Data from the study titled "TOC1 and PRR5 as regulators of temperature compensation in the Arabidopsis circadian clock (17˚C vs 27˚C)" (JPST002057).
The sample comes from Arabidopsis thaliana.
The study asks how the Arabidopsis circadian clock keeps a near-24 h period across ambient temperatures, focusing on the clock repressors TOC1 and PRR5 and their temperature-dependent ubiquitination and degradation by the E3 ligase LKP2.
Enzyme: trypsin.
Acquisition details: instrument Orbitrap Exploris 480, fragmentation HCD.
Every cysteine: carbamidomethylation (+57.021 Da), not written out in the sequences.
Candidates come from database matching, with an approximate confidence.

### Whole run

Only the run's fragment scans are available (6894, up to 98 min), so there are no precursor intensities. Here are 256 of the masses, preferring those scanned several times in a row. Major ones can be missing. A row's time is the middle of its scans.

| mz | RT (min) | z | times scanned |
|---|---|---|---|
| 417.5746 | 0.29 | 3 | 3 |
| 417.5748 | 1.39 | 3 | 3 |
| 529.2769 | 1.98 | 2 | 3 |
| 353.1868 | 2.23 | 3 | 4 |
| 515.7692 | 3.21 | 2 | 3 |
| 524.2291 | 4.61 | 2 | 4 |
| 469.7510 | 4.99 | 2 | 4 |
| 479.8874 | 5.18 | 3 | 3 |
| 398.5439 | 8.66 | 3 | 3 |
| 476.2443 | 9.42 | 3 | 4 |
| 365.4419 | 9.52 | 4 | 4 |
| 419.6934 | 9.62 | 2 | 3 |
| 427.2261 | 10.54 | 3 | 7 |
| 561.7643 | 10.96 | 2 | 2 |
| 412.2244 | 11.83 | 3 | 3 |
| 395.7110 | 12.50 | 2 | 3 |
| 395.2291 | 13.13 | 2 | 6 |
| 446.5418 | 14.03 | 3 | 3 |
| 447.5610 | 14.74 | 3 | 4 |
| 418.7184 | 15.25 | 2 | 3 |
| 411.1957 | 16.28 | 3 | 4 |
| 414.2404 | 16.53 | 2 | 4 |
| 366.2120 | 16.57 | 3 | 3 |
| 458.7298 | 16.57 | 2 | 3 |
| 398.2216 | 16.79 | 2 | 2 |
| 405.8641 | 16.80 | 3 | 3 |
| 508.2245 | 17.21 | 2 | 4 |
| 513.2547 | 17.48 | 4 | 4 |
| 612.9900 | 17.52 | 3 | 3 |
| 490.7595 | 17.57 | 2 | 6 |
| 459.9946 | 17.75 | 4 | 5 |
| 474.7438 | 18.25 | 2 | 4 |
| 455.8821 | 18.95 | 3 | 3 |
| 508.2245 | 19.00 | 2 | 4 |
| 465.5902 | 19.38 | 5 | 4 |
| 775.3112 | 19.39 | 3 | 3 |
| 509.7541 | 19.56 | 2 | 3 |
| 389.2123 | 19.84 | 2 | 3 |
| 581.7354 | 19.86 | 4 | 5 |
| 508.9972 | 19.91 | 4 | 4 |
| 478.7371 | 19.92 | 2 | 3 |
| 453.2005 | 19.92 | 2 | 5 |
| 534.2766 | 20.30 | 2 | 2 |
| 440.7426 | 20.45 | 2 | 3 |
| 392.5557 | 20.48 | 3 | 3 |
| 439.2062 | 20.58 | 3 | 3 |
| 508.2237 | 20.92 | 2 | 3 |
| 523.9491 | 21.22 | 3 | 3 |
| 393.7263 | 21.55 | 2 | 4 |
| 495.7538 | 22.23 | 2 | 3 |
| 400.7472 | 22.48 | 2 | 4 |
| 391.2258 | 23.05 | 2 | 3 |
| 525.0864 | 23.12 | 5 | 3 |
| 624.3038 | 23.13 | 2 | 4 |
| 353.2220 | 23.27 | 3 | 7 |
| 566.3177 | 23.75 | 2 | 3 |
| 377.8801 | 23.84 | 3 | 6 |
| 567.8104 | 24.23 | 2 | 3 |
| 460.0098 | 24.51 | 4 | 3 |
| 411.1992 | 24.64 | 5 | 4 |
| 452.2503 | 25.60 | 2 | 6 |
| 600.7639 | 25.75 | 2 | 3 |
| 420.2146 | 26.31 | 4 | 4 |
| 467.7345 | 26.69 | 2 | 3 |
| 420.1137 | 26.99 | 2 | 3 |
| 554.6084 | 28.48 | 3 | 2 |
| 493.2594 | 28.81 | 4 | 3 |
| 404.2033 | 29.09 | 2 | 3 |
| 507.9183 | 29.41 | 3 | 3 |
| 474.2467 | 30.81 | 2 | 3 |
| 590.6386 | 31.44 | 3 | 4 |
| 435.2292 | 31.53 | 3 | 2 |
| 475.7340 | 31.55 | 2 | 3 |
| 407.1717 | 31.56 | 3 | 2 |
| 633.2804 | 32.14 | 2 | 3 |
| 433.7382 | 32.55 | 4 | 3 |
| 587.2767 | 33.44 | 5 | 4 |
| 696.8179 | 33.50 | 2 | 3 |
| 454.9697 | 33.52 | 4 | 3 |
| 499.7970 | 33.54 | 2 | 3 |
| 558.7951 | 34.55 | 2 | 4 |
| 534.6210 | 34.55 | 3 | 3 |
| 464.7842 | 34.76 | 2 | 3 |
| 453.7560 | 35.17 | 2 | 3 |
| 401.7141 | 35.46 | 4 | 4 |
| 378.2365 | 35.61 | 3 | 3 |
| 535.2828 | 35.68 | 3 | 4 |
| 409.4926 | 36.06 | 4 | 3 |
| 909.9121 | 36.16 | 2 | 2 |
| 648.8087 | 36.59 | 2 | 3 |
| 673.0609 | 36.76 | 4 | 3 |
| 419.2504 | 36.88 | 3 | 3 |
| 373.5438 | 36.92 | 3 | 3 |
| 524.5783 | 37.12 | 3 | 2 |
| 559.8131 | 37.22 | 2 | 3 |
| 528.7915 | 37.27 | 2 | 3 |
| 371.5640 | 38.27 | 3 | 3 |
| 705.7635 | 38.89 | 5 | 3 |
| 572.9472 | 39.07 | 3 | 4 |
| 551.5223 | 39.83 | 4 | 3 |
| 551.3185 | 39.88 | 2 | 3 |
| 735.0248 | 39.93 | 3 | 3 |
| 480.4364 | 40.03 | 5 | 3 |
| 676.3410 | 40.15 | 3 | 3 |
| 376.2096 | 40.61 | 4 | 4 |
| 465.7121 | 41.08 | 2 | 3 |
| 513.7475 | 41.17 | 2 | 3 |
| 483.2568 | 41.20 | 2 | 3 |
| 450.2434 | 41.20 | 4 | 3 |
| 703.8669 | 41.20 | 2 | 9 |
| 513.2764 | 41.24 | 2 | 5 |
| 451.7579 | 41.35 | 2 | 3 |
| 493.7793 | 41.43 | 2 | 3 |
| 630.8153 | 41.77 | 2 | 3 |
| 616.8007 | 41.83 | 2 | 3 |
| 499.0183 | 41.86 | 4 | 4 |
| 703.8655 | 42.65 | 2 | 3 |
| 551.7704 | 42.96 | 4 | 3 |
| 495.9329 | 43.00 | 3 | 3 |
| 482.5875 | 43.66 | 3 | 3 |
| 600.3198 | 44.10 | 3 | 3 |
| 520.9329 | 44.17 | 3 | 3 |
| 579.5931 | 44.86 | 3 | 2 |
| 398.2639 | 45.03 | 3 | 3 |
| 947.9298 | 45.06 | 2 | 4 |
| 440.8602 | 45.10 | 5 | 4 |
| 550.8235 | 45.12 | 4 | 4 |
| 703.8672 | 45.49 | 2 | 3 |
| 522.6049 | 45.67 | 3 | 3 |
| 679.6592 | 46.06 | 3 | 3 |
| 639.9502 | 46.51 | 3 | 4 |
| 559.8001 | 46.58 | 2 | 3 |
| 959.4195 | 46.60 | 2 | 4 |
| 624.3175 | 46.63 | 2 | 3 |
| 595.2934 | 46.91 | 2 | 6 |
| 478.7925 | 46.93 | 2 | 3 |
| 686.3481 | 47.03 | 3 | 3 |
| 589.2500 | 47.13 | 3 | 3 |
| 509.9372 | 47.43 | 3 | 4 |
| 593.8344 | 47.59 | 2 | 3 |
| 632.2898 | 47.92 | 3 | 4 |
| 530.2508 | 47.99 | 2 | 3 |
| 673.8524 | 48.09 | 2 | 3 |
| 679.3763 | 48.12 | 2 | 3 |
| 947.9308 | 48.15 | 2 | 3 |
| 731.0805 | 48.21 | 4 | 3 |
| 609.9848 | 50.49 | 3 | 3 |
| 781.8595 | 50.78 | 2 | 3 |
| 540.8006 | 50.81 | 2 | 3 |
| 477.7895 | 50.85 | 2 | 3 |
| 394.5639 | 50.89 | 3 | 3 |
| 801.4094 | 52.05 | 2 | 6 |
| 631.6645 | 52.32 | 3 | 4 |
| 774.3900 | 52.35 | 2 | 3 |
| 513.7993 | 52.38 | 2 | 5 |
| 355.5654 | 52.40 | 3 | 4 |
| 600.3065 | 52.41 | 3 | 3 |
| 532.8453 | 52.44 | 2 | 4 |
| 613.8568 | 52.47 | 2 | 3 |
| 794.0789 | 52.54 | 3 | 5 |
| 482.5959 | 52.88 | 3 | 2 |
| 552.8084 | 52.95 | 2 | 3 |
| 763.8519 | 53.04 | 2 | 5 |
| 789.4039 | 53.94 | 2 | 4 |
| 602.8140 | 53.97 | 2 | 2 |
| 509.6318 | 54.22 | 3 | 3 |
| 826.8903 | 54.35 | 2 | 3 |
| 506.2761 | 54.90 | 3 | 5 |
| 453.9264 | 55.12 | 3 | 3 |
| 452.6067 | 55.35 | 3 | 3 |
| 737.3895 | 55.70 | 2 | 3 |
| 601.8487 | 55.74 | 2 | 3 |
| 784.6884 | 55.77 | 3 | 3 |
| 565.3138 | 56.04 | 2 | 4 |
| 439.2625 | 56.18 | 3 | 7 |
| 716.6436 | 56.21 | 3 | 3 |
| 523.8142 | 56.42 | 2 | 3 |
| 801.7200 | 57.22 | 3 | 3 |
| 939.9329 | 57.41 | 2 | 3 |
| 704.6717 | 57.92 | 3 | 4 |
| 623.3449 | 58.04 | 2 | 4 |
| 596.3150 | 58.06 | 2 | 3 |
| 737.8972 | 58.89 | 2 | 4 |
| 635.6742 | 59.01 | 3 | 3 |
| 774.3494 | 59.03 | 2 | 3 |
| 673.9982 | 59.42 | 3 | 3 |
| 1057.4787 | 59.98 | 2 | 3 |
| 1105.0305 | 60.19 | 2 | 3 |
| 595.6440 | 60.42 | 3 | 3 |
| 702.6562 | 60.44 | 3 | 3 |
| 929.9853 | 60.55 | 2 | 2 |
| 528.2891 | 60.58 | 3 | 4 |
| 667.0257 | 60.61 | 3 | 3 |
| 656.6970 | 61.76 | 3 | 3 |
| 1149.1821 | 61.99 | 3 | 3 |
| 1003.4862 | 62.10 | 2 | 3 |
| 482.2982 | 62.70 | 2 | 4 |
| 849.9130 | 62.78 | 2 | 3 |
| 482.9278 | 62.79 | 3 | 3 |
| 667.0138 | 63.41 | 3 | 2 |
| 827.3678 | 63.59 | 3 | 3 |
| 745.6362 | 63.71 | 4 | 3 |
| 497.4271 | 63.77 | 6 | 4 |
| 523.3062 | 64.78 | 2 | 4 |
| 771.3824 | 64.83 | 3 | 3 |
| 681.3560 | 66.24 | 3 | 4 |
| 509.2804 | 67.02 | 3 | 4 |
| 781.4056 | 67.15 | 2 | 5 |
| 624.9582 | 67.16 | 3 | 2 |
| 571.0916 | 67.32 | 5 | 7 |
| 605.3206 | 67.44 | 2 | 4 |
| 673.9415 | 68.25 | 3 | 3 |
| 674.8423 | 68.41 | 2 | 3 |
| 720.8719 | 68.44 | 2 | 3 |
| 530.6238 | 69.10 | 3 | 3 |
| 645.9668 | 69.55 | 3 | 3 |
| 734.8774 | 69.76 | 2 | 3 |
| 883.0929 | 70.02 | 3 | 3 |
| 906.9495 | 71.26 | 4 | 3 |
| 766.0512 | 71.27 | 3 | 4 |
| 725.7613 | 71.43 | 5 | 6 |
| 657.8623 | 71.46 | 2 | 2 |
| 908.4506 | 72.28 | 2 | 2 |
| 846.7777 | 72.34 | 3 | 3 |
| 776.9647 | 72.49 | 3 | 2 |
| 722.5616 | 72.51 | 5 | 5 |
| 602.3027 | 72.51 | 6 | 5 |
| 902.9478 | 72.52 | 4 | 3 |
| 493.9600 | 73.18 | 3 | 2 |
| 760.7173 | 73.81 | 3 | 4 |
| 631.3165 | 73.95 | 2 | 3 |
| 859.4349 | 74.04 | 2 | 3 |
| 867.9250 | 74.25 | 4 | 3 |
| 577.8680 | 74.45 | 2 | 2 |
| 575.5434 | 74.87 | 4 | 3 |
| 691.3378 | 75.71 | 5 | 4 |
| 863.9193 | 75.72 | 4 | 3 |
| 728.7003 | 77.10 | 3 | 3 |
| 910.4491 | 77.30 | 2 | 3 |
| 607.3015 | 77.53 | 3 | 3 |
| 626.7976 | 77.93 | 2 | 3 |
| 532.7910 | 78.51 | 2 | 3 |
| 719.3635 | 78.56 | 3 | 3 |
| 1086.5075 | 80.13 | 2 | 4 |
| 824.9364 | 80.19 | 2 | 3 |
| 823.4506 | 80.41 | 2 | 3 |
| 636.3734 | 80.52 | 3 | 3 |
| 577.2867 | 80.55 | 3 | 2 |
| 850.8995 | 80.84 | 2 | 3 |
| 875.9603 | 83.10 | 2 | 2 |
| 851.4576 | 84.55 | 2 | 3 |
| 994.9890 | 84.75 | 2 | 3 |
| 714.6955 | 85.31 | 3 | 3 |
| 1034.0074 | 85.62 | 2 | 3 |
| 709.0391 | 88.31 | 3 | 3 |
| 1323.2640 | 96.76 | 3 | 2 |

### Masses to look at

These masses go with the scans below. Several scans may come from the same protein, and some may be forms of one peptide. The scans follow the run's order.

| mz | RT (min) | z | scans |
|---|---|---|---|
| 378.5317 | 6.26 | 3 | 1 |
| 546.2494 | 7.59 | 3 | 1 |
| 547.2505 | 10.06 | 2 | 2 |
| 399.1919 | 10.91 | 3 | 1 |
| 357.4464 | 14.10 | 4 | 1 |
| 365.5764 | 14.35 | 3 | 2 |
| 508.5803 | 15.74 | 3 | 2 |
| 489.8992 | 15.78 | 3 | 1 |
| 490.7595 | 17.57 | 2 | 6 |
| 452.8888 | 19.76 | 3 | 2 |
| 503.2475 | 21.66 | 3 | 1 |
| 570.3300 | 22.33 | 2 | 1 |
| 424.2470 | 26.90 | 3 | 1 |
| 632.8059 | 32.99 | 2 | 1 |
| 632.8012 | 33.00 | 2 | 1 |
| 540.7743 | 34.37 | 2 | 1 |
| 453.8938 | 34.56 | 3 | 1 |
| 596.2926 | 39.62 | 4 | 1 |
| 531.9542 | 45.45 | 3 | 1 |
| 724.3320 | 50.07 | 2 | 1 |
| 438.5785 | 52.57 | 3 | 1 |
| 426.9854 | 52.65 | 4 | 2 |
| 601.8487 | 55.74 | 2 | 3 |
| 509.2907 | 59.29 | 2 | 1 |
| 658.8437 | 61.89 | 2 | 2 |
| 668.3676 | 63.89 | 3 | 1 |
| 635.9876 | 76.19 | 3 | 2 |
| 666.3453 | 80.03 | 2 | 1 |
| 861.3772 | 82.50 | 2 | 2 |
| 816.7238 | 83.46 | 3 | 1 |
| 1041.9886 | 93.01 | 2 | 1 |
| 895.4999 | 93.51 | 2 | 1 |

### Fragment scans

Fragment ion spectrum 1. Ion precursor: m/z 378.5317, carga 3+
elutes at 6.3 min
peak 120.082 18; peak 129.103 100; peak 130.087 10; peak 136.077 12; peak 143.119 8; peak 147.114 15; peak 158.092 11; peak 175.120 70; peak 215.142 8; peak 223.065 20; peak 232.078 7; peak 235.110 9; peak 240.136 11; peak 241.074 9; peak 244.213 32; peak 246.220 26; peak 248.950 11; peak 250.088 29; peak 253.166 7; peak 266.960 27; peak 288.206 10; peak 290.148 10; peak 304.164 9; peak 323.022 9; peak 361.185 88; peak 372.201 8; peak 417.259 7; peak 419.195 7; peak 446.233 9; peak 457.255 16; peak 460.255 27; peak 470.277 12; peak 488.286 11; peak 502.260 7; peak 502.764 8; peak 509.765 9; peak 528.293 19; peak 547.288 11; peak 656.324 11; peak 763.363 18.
Hits:
1. LEKDTSVADR (prob. 99%)
Peak identities: 158.09: y1-NH3, 175.12: y1, 215.14: a2, 290.15: y2, 361.19: y3, 446.23: y8 2+, 460.26: y4, 547.29: y5, 656.32: b6-H2O, 763.36: y7

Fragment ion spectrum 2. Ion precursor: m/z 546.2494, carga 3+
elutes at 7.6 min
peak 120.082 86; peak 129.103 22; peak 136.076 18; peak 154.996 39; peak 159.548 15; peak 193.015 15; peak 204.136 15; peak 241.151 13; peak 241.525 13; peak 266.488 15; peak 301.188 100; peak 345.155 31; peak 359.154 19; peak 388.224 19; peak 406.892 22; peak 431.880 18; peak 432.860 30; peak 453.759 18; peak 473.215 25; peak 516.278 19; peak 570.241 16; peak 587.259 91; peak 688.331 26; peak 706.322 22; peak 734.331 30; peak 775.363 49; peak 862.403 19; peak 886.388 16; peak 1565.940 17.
Hits:
1. SRNDNFQSGDGASPGK (prob. 99%)
Peak identities: 120.08: immonium F, 129.10: y1-H2O, 204.14: y2, 301.19: y3, 359.15: b6-NH3 2+, 388.22: y4, 473.22: b4, 516.28: y6, 587.26: b5, 688.33: y8, 734.33: b6, 775.36: y9, 886.39: y10-NH3

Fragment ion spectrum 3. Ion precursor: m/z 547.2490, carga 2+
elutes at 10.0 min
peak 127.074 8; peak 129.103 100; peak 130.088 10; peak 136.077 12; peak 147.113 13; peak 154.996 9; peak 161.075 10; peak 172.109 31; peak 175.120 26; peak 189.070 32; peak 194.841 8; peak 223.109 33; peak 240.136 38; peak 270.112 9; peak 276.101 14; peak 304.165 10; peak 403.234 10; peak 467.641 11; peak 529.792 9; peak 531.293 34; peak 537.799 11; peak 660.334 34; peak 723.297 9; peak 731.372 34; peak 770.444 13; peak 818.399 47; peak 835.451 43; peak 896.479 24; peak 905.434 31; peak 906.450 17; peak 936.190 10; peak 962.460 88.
Hits:
1. MGSSAEQVER (prob. 99%)
Peak identities: 161.08: a2, 175.12: y1, 189.07: b2, 276.10: b3, 304.17: y2, 403.23: y3, 531.29: y4, 660.33: y5, 731.37: y6, 818.40: y7, 905.43: y8, 962.46: y9

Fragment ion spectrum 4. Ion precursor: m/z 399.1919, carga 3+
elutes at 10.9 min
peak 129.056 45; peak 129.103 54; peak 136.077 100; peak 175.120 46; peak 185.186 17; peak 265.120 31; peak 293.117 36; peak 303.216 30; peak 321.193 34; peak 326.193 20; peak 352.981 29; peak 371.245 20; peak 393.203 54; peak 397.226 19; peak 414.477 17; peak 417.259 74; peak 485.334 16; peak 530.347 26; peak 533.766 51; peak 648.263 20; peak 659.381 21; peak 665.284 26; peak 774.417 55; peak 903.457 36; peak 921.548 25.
Hits: unidentified

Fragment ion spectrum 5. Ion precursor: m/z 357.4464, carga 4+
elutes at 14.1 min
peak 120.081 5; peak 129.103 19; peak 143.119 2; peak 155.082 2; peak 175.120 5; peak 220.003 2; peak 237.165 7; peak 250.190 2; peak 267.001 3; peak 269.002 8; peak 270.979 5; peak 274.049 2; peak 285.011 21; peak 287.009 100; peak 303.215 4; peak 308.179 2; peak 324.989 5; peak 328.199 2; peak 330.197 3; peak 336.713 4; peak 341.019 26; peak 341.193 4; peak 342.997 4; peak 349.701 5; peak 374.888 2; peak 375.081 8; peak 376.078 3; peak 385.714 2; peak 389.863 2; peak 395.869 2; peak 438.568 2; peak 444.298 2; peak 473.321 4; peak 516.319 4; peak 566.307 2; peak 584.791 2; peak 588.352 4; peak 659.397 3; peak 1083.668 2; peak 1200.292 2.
Hits:
1. LKPGENEADGLKR (prob. 90%)
Peak identities: 175.12: y1, 237.17: y4 2+, 303.22: y2, 330.20: y6 2+, 385.71: y7-H2O 2+, 395.87: y11 3+, 438.57: y12 3+, 473.32: y4, 584.79: y11-NH3 2+, 588.35: y5

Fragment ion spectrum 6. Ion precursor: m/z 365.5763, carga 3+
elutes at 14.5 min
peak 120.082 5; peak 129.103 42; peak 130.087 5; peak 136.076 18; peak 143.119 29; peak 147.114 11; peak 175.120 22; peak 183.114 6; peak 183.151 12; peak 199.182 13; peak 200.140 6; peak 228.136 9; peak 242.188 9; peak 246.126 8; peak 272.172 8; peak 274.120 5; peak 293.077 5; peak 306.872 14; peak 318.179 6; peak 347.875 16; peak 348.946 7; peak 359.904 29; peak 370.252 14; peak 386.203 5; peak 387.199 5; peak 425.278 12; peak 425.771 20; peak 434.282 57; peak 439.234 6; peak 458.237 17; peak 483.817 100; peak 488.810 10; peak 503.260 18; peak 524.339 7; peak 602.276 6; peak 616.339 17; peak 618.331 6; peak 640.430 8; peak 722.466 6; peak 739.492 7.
Hits:
1. KVQVVLRPR (prob. 99%)
Peak identities: 175.12: y1, 200.14: int VQ-CO, 228.14: int VQ, 272.17: y2, 359.90: parent-NH3 3+, 370.25: y6 2+, 425.77: y7-NH3 2+, 434.28: y7 2+, 483.82: y8 2+, 524.34: y4-NH3, 640.43: y5, 722.47: y6-NH3, 739.49: y6

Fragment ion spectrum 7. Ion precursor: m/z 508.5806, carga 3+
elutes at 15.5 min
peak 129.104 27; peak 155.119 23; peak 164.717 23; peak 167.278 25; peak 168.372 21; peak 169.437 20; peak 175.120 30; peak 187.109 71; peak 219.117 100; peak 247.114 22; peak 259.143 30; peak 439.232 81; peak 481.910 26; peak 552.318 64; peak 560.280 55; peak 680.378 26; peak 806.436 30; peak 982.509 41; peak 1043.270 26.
Hits:
1. M(ox)VSAHSSQQIYTR (prob. 99%)
Peak identities: 175.12: y1, 187.11: int VS, 219.12: a2, 247.11: b2, 259.14: y2-NH3, 439.23: y3, 552.32: y4, 560.28: y9 2+, 680.38: y5, 982.51: y8

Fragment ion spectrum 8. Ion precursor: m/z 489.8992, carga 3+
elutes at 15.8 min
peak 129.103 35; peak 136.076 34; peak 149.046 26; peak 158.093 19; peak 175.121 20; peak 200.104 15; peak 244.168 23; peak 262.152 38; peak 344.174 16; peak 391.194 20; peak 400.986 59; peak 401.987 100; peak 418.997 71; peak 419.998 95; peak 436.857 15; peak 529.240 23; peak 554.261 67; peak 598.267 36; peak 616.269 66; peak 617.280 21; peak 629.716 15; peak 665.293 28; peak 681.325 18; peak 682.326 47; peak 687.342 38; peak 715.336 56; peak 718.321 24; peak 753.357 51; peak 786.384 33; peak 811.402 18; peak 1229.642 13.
Hits:
1. NREESVAQYESR (prob. 99%)
Peak identities: 136.08: immonium Y, 158.09: y1-NH3, 175.12: y1, 200.10: int AQ, 262.15: y2, 391.19: y3, 529.24: b4, 554.26: y4, 598.27: b5-H2O, 616.27: b5, 665.29: y5-NH3, 682.33: y5, 687.34: a6, 715.34: b6, 753.36: y6, 786.38: b7

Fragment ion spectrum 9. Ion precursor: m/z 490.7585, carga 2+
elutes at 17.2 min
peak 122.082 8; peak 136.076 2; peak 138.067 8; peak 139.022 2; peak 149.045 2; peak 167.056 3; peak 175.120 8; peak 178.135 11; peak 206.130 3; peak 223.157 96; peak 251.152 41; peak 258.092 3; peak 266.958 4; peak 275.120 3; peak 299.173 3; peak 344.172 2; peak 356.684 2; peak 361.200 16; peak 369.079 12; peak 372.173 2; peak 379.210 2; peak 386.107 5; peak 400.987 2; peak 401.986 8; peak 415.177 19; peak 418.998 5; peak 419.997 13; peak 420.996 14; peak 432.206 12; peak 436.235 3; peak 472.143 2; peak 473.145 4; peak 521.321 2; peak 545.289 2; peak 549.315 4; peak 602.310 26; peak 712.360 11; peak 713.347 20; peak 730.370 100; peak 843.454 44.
Hits:
1. HIQGLPCR (prob. 99%)
Peak identities: 175.12: y1, 223.16: a2, 251.15: b2, 258.09: int PC, 299.17: int IQG, 361.20: b3-H2O, 379.21: b3, 415.18: y3-NH3, 432.21: y3, 436.24: b4, 521.32: a5, 545.29: y4, 549.32: b5, 602.31: y5, 713.35: y6-NH3, 730.37: y6, 843.45: y7

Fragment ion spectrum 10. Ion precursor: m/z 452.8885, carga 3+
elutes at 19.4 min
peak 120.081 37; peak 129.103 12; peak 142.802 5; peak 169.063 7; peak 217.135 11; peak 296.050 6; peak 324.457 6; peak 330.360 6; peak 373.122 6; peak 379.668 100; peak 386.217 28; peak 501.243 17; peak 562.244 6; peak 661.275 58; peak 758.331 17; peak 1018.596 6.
Hits: no reliable match

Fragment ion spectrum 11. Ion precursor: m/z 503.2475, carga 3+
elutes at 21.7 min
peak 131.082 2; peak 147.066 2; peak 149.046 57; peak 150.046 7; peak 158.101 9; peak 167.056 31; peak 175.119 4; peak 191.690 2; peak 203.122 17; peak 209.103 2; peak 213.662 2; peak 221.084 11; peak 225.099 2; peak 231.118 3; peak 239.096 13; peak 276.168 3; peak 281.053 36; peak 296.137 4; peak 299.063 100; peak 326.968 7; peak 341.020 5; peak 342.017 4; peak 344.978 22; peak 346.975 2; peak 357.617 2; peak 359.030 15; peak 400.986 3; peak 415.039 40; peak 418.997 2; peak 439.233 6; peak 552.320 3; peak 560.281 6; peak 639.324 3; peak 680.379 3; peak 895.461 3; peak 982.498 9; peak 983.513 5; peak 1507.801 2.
Compared with scan 7, the neutral mass is about 16.00 Da lighter. Shared peaks include scan 7's y1, y3, y4, y5, y8 and y9 2+. Shifted by that mass: that scan's b2 to 231.12.
Hits:
1. MVSAHSSQQIYTR (prob. 90%)
Peak identities: 175.12: y1, 203.12: a2, 231.12: b2, 276.17: y2, 439.23: y3, 552.32: y4, 560.28: y9 2+, 639.32: y11 2+, 680.38: y5, 895.46: y7, 982.50: y8

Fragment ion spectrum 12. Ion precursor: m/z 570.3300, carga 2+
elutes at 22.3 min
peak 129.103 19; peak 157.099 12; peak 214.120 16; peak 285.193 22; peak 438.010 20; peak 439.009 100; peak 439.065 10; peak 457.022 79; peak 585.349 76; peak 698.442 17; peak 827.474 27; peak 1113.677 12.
Hits:
1. VGGVEIPANKR (prob. 99%)
Peak identities: 129.10: a2, 157.10: b2, 214.12: b3, 585.35: y5, 698.44: y6, 827.47: y7

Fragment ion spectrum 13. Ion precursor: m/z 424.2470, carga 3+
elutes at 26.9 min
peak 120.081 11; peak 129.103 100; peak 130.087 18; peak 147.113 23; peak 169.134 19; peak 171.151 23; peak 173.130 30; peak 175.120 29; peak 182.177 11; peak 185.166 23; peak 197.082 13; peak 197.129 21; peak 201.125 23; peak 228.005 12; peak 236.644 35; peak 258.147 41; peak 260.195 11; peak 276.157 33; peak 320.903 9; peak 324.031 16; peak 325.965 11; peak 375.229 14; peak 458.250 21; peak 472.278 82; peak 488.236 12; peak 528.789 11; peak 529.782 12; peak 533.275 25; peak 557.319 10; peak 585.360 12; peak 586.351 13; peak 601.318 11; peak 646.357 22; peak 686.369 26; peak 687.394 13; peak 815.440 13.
Hits:
1. VVKETELPVEK (prob. 99%)
Peak identities: 129.10: y1-H2O, 130.09: y1-NH3, 147.11: y1, 169.13: int PV-CO, 171.15: a2, 197.13: int PV, 236.64: y4 2+, 258.15: y2-H2O, 276.16: y2, 375.23: y3, 472.28: y4, 488.24: int KETE, 557.32: b5, 585.36: y5, 686.37: b6, 815.44: y7

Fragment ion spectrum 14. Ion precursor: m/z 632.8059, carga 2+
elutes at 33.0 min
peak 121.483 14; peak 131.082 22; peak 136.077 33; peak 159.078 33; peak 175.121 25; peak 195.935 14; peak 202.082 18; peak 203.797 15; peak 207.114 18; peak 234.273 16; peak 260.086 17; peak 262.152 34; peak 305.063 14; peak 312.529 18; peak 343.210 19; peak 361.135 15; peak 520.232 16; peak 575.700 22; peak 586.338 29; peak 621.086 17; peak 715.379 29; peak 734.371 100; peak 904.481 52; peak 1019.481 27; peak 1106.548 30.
Hits:
1. TGSDGLTLEESR (prob. 99%)
Peak identities: 131.08: a2, 159.08: b2, 175.12: y1, 262.15: y2, 361.14: b4, 520.23: y4, 734.37: y6, 904.48: y8, 1019.48: y9, 1106.55: y10

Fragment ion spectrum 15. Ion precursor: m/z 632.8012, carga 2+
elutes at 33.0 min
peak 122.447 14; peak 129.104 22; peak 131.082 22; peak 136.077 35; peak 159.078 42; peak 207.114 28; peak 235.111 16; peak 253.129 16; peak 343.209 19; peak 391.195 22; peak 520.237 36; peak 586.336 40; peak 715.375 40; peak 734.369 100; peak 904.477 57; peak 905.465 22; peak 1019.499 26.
The same precursor as scan 14 and at about the same time. The peaks in common include scan 14's b2, y4, y6, y8 and y9.
Hits:
1. TGSDGLTLEESR (prob. 99%)
Peak identities: 131.08: a2, 159.08: b2, 391.20: y3, 520.24: y4, 734.37: y6, 904.48: y8, 1019.50: y9

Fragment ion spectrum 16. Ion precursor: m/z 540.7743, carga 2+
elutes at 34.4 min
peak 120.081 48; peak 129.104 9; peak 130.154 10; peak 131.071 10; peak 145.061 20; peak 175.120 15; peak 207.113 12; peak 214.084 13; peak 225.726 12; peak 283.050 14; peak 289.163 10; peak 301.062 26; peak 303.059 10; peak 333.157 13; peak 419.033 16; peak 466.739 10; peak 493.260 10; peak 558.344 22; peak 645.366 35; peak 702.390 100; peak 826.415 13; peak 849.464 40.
Hits:
1. SGSFGSGLVNR (prob. 99%)
Peak identities: 120.08: immonium F, 145.06: b2, 175.12: y1, 214.08: b3-H2O, 289.16: y2, 558.34: y5, 645.37: y6, 702.39: y7, 849.46: y8

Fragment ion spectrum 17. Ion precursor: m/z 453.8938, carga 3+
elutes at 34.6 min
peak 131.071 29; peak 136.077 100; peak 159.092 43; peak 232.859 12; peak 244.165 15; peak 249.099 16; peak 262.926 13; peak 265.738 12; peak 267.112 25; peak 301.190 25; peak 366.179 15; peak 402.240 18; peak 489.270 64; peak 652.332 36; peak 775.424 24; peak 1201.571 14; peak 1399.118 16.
Hits:
1. EHVVGWYSTGPK (prob. 99%)
Peak identities: 136.08: immonium Y, 159.09: immonium W, 244.17: y2, 249.10: b2-H2O, 267.11: b2, 301.19: y3, 366.18: b3, 402.24: y4, 489.27: y5, 652.33: y6

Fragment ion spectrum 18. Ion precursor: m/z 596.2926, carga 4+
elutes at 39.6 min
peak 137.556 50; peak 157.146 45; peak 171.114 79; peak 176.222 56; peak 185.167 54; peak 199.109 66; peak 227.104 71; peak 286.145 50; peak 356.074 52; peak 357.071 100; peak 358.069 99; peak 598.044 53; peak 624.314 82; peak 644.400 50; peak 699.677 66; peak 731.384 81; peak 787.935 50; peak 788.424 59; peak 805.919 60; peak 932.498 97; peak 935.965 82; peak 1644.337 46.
Hits:
1. LGDPEPYHQAENVSNSLNNKR (prob. 90%)
Peak identities: 171.11: b2, 286.15: b3, 624.31: y16 3+, 644.40: y5, 699.68: y18 3+, 805.92: y14 2+, 932.50: y8, 935.97: y16 2+

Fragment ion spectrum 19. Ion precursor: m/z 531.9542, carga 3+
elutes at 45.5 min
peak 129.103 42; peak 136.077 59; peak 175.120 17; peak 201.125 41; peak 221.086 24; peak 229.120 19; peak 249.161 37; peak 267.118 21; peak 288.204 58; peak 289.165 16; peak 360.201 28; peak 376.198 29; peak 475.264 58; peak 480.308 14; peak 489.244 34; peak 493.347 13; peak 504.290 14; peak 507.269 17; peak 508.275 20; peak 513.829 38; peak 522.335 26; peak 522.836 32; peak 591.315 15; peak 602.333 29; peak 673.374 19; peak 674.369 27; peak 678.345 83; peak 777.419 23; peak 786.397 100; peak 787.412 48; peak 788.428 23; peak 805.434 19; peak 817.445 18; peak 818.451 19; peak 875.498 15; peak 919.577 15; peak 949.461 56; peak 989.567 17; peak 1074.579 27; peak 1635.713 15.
Hits:
1. VEYKPSLVSSTDLR (prob. 99%)
Peak identities: 136.08: immonium Y, 175.12: y1, 201.13: a2, 229.12: b2, 288.20: y2, 504.29: y4, 591.32: y5, 674.37: y12-H2O 2+, 678.35: y6, 777.42: y7, 817.45: b7, 818.45: b7 M+1, 1074.58: y10
Likely interfering peptide: AVAHQPISIAIEAGGR, charge 3, m/z 530.63; its peaks: 289.17: y3, 360.20: y4, 489.24: y5, 507.27: b5, 602.33: y6

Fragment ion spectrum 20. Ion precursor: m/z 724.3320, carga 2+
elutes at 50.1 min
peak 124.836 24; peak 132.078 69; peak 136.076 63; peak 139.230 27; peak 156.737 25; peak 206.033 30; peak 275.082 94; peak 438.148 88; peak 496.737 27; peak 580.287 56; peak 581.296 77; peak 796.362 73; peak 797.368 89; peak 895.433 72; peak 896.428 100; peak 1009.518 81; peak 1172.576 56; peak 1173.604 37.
Hits: unidentified

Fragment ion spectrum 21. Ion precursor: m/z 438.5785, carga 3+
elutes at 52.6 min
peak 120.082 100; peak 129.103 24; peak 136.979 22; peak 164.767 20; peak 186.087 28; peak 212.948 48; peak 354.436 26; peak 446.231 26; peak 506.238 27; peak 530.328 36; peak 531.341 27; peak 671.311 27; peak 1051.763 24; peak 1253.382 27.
Hits:
1. IHDASFLNAVVK (prob. 60%)
2. something unlisted (prob. 40%)
Peak identities: 120.08: immonium F, 129.10: y1-H2O, 186.09: int NA, 506.24: b5-H2O, 530.33: y5, 671.31: b6

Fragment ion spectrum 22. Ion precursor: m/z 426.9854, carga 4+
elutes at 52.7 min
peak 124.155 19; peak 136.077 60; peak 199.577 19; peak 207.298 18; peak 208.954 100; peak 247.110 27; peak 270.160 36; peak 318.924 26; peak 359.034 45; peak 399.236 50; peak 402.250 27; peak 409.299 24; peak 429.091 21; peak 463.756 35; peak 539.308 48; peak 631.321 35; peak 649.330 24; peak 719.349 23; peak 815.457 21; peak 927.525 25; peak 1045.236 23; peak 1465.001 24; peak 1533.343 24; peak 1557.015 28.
Hits:
1. RIEYSLQYIHGIGR (prob. 90%)
Peak identities: 136.08: immonium Y, 270.16: y5 2+, 399.24: b3, 402.25: y4, 463.76: y8-NH3 2+, 539.31: y5, 631.32: b5-H2O, 649.33: b5, 815.46: y7

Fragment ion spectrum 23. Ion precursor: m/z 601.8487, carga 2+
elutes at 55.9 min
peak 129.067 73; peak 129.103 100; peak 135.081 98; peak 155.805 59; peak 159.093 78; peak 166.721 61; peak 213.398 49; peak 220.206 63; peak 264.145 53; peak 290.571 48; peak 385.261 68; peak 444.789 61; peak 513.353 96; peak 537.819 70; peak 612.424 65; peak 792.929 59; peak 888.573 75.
Hits:
1. GAADYLVKPLR (prob. 99%)
Peak identities: 129.07: b2, 385.26: y3, 444.79: y7 2+, 513.35: y4, 537.82: y9 2+, 612.42: y5, 888.57: y7

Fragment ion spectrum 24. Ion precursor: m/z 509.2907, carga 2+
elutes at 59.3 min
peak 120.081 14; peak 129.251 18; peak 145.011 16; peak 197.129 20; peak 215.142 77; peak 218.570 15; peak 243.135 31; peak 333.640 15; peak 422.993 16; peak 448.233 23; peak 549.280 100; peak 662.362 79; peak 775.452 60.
Hits:
1. EIIITWSR (prob. 99%)
Peak identities: 215.14: a2, 243.14: b2, 448.23: y3, 549.28: y4, 662.36: y5, 775.45: y6

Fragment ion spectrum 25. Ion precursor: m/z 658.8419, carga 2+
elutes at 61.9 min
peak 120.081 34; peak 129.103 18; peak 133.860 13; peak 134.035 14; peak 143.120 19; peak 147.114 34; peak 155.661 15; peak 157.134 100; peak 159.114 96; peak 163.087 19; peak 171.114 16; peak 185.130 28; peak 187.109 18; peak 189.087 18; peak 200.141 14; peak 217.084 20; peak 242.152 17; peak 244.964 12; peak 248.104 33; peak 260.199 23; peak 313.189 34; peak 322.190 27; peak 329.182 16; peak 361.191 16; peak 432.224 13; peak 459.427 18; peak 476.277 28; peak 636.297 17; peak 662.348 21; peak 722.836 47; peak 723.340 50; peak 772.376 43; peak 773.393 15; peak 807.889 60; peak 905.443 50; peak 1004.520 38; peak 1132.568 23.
Hits:
1. AIQVDQWTDIK (prob. 90%)
Peak identities: 129.10: y1-H2O, 147.11: y1, 157.13: a2, 185.13: b2, 260.20: y2, 313.19: b3, 476.28: y4, 662.35: y5, 773.39: y6-NH3, 905.44: y7, 1004.52: y8, 1132.57: y9

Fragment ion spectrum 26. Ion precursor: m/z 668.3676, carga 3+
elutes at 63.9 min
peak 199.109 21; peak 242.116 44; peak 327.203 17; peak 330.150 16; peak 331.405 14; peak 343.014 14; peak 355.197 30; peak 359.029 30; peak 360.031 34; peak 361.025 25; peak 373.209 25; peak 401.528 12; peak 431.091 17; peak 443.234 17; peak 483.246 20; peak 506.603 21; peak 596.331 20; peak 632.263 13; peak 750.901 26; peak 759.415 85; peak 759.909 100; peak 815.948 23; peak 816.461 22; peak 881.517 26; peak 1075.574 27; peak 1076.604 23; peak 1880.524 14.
Hits:
1. ASTIIPTMIGHTIAIHNGR (prob. 90%)
Peak identities: 199.11: int PT, 242.12: b3-H2O, 330.15: int PTM, 355.20: b4-H2O, 373.21: b4, 443.23: int IPTM, 483.25: y4, 596.33: y5, 750.90: y14-NH3 2+, 759.42: y14 2+, 815.95: y15 2+, 881.52: y8, 1075.57: y10

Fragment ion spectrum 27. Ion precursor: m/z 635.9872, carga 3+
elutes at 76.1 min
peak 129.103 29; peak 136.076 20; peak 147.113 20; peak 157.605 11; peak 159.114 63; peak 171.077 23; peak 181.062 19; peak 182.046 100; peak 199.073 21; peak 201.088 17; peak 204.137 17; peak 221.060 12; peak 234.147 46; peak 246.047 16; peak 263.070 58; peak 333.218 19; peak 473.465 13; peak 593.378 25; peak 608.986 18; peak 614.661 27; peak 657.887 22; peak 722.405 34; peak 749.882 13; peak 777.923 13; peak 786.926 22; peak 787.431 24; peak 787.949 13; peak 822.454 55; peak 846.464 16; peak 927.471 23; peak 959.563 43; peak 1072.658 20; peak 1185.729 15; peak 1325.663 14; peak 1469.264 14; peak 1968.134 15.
Hits:
1. DM(ox)AEEELIILRDEVSK (prob. 99%)
Peak identities: 129.10: y1-H2O, 147.11: y1, 199.07: b2-CH4SO, 234.15: y2, 263.07: b2, 333.22: y3, 657.89: y11 2+, 722.41: y12 2+, 777.92: y13-H2O 2+, 786.93: y13 2+, 787.43: y13 2+ M+1, 822.45: y14 2+, 846.46: y7, 959.56: y8, 1185.73: y10

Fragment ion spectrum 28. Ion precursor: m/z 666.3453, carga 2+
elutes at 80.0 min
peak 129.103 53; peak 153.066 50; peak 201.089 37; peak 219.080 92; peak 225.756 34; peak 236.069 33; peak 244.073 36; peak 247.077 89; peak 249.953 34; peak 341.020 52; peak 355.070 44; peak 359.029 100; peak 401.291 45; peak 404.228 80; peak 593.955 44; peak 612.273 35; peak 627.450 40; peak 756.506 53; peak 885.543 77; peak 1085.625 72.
Hits:
1. DMAEEELIILR (prob. 99%)
Peak identities: 201.09: int AE, 219.08: a2, 247.08: b2, 401.29: y3, 627.45: y5, 756.51: y6, 885.54: y7, 1085.63: y9

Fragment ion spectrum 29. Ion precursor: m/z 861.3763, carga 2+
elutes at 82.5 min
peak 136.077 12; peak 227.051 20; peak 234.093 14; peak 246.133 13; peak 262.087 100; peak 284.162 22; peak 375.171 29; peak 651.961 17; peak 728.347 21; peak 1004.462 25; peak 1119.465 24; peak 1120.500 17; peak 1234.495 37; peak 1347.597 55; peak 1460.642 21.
Hits:
1. TCILDDFEFYENR (prob. 99%)
Peak identities: 136.08: immonium Y, 234.09: a2, 262.09: b2, 375.17: b3, 728.35: y5, 1004.46: y7, 1119.47: y8, 1234.50: y9, 1347.60: y10, 1460.64: y11

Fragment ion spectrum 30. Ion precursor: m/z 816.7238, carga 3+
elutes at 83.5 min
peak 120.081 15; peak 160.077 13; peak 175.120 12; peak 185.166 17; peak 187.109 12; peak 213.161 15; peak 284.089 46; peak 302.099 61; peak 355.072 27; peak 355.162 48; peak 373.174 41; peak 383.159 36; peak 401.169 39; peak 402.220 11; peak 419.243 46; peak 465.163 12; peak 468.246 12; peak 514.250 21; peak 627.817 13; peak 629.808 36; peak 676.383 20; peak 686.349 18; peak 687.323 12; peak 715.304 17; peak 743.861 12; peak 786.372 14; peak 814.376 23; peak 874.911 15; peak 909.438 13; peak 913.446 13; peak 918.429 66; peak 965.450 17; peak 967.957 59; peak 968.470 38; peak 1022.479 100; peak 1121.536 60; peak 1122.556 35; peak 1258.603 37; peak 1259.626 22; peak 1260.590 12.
Hits:
1. EGDVIVSFDDLHVGCEGTVPFR (prob. 99%)
Peak identities: 120.08: immonium F, 175.12: y1, 185.17: int VI-CO, 187.11: int VS, 213.16: int VI, 284.09: b3-H2O, 302.10: b3, 373.17: a4, 383.16: b4-H2O, 401.17: b4, 402.22: y3-NH3, 419.24: y3, 465.16: int SFDD, 514.25: b5, 629.81: y11 2+, 676.38: y6, 686.35: y12 2+, 743.86: y13 2+, 874.91: y15 2+, 918.43: y16 2+, 965.45: y8, 967.96: y17 2+, 1022.48: y9, 1121.54: y10, 1122.56: y20-H2O 2+, 1258.60: y11

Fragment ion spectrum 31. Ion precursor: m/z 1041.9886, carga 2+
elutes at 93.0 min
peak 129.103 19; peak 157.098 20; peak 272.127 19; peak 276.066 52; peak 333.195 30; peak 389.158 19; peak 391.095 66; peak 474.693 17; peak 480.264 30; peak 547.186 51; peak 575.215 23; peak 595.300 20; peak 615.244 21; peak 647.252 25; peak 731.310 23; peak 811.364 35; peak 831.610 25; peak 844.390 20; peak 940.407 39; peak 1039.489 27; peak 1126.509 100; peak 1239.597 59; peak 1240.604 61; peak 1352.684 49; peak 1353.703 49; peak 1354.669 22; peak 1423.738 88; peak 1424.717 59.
Hits:
1. GVDCDIALLSVESEDFWK (prob. 99%)
Peak identities: 129.10: a2, 157.10: b2, 272.13: b3, 276.07: int DC, 333.20: y2, 391.10: int DCD, 480.26: y3, 547.19: b5, 595.30: y4, 731.31: b7, 811.36: y6, 844.39: b8, 940.41: y7, 1039.49: y8, 1126.51: y9, 1239.60: y10, 1240.60: y10 M+1, 1352.68: y11, 1423.74: y12

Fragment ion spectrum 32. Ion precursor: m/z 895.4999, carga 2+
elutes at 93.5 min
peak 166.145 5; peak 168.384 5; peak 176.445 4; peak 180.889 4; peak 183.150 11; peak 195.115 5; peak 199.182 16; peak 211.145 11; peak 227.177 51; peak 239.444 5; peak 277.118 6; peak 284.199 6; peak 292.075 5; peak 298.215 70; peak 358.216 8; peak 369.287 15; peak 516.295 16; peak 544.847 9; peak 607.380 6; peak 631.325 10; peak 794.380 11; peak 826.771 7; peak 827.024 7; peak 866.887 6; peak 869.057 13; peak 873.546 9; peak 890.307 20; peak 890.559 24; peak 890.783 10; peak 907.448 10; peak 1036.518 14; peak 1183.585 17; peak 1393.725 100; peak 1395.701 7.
Hits:
1. LLAVPLFELYDNVQR (prob. 99%)
Peak identities: 183.15: int PL-CO, 199.18: a2, 211.15: int PL, 227.18: b2, 284.20: int LAV, 298.22: b3, 358.22: int PLF, 516.30: y4, 631.33: y5, 794.38: y6, 1036.52: y8, 1183.59: y9, 1393.73: y11

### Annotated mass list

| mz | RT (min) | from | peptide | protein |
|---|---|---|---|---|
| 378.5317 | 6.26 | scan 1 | LEKDTSVADR | CFIS2 |
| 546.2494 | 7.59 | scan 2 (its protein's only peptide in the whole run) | SRNDNFQSGDGASPGK | RRM domain-containing protein (A0A178VK17) (rests on one peptide) |
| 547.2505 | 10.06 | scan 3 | MGSSAEQVER | F15G16.80 |
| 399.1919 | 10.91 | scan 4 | unknown | - |
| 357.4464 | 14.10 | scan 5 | LKPGENEADGLKR | CFIS2 |
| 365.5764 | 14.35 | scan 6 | KVQVVLRPR | DEGP2 |
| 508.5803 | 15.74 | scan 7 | M(ox)VSAHSSQQIYTR | RPS25B (or a close relative) |
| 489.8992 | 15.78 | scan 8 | NREESVAQYESR | APRR5 |
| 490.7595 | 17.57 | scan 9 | HIQGLPCR | RPS13 |
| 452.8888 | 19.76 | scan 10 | unknown | - |
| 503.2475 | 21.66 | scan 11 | MVSAHSSQQIYTR | RPS25B (or a close relative) |
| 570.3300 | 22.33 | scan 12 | VGGVEIPANKR | RPS13 |
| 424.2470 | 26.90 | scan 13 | VVKETELPVEK | ECT3 |
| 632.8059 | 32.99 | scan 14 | TGSDGLTLEESR | AT4g22740/T12H17_130 (Q940N4) |
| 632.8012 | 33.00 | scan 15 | TGSDGLTLEESR | AT4g22740/T12H17_130 (Q940N4) |
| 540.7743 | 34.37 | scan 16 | SGSFGSGLVNR | AT4g22740/T12H17_130 (Q940N4) |
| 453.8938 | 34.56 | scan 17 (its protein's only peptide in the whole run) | EHVVGWYSTGPK | RPN8A (rests on one peptide) |
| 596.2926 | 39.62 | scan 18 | LGDPEPYHQAENVSNSLNNKR | F15G16.80 |
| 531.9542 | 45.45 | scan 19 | VEYKPSLVSSTDLR | CPL1 |
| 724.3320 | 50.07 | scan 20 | unknown | - |
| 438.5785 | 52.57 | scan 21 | IHDASFLNAVVK (uncertain) | DEGP2, if the peptide is right |
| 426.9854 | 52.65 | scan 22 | RIEYSLQYIHGIGR | RPS13 |
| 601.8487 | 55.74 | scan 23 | GAADYLVKPLR | APRR5 (or a close relative) |
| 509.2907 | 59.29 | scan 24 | EIIITWSR | rps19 |
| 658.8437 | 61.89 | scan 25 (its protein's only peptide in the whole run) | AIQVDQWTDIK | HR4 (rests on one peptide) |
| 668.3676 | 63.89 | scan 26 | ASTIIPTMIGHTIAIHNGR | rps19 |
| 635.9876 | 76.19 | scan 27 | DM(ox)AEEELIILRDEVSK | RPS13 |
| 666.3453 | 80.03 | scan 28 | DMAEEELIILR | RPS13 |
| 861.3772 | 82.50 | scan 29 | TCILDDFEFYENR | ECT3 |
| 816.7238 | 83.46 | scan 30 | EGDVIVSFDDLHVGCEGTVPFR | DEGP2 |
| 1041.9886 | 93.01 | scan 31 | GVDCDIALLSVESEDFWK | DEGP2 |
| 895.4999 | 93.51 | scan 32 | LLAVPLFELYDNVQR | CFIS2 |

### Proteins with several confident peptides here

- Scans 1, 5 and 32: 3 peptides of Pre-mRNA cleavage factor Im 25 kDa subunit 2 (CFIS2, Q8GXS3). These scans cover residues 24-33, 81-93 and 164-178 of its 200 residues.
- Scans 3 and 18: 2 peptides of Uncharacterized protein F15G16.80 (F15G16.80, Q9M369). These scans cover residues 394-414 and 992-1001 of its 1388 residues.
- Scans 6, 30 and 31: 3 peptides of Protease Do-like 2, chloroplastic (DEGP2, O82261). These scans cover residues 186-203, 364-385 and 417-425 of its 607 residues. Scan 21 may belong here too.
- Scans 8 and 23: 2 peptides of Two-component response regulator-like APRR5 (APRR5, Q6LA42). These scans cover residues 147-157 and 280-291 of its 558 residues. 1 of the peptides could also come from a close relative.
- Scans 9, 12, 22, 27 and 28: 5 peptides of Small ribosomal subunit protein uS13c (RPS13, P42732). These scans cover residues 50-73, 92-107 and 136-143 of its 169 residues.
- Scans 13 and 29: 2 peptides of YTH domain-containing protein ECT3 (ECT3, F4K1Z0). These scans cover residues 405-417 and 478-488 of its 495 residues.
- Scans 14, 15 and 16: 2 peptides of AT4g22740/T12H17_130 (At4g22740, Q940N4). These scans cover residues 230-241 and 310-320 of its 356 residues.
- Scans 24 and 26: 2 peptides of Small ribosomal subunit protein uS19c (rps19, P56808). These scans cover residues 29-55 of its 92 residues.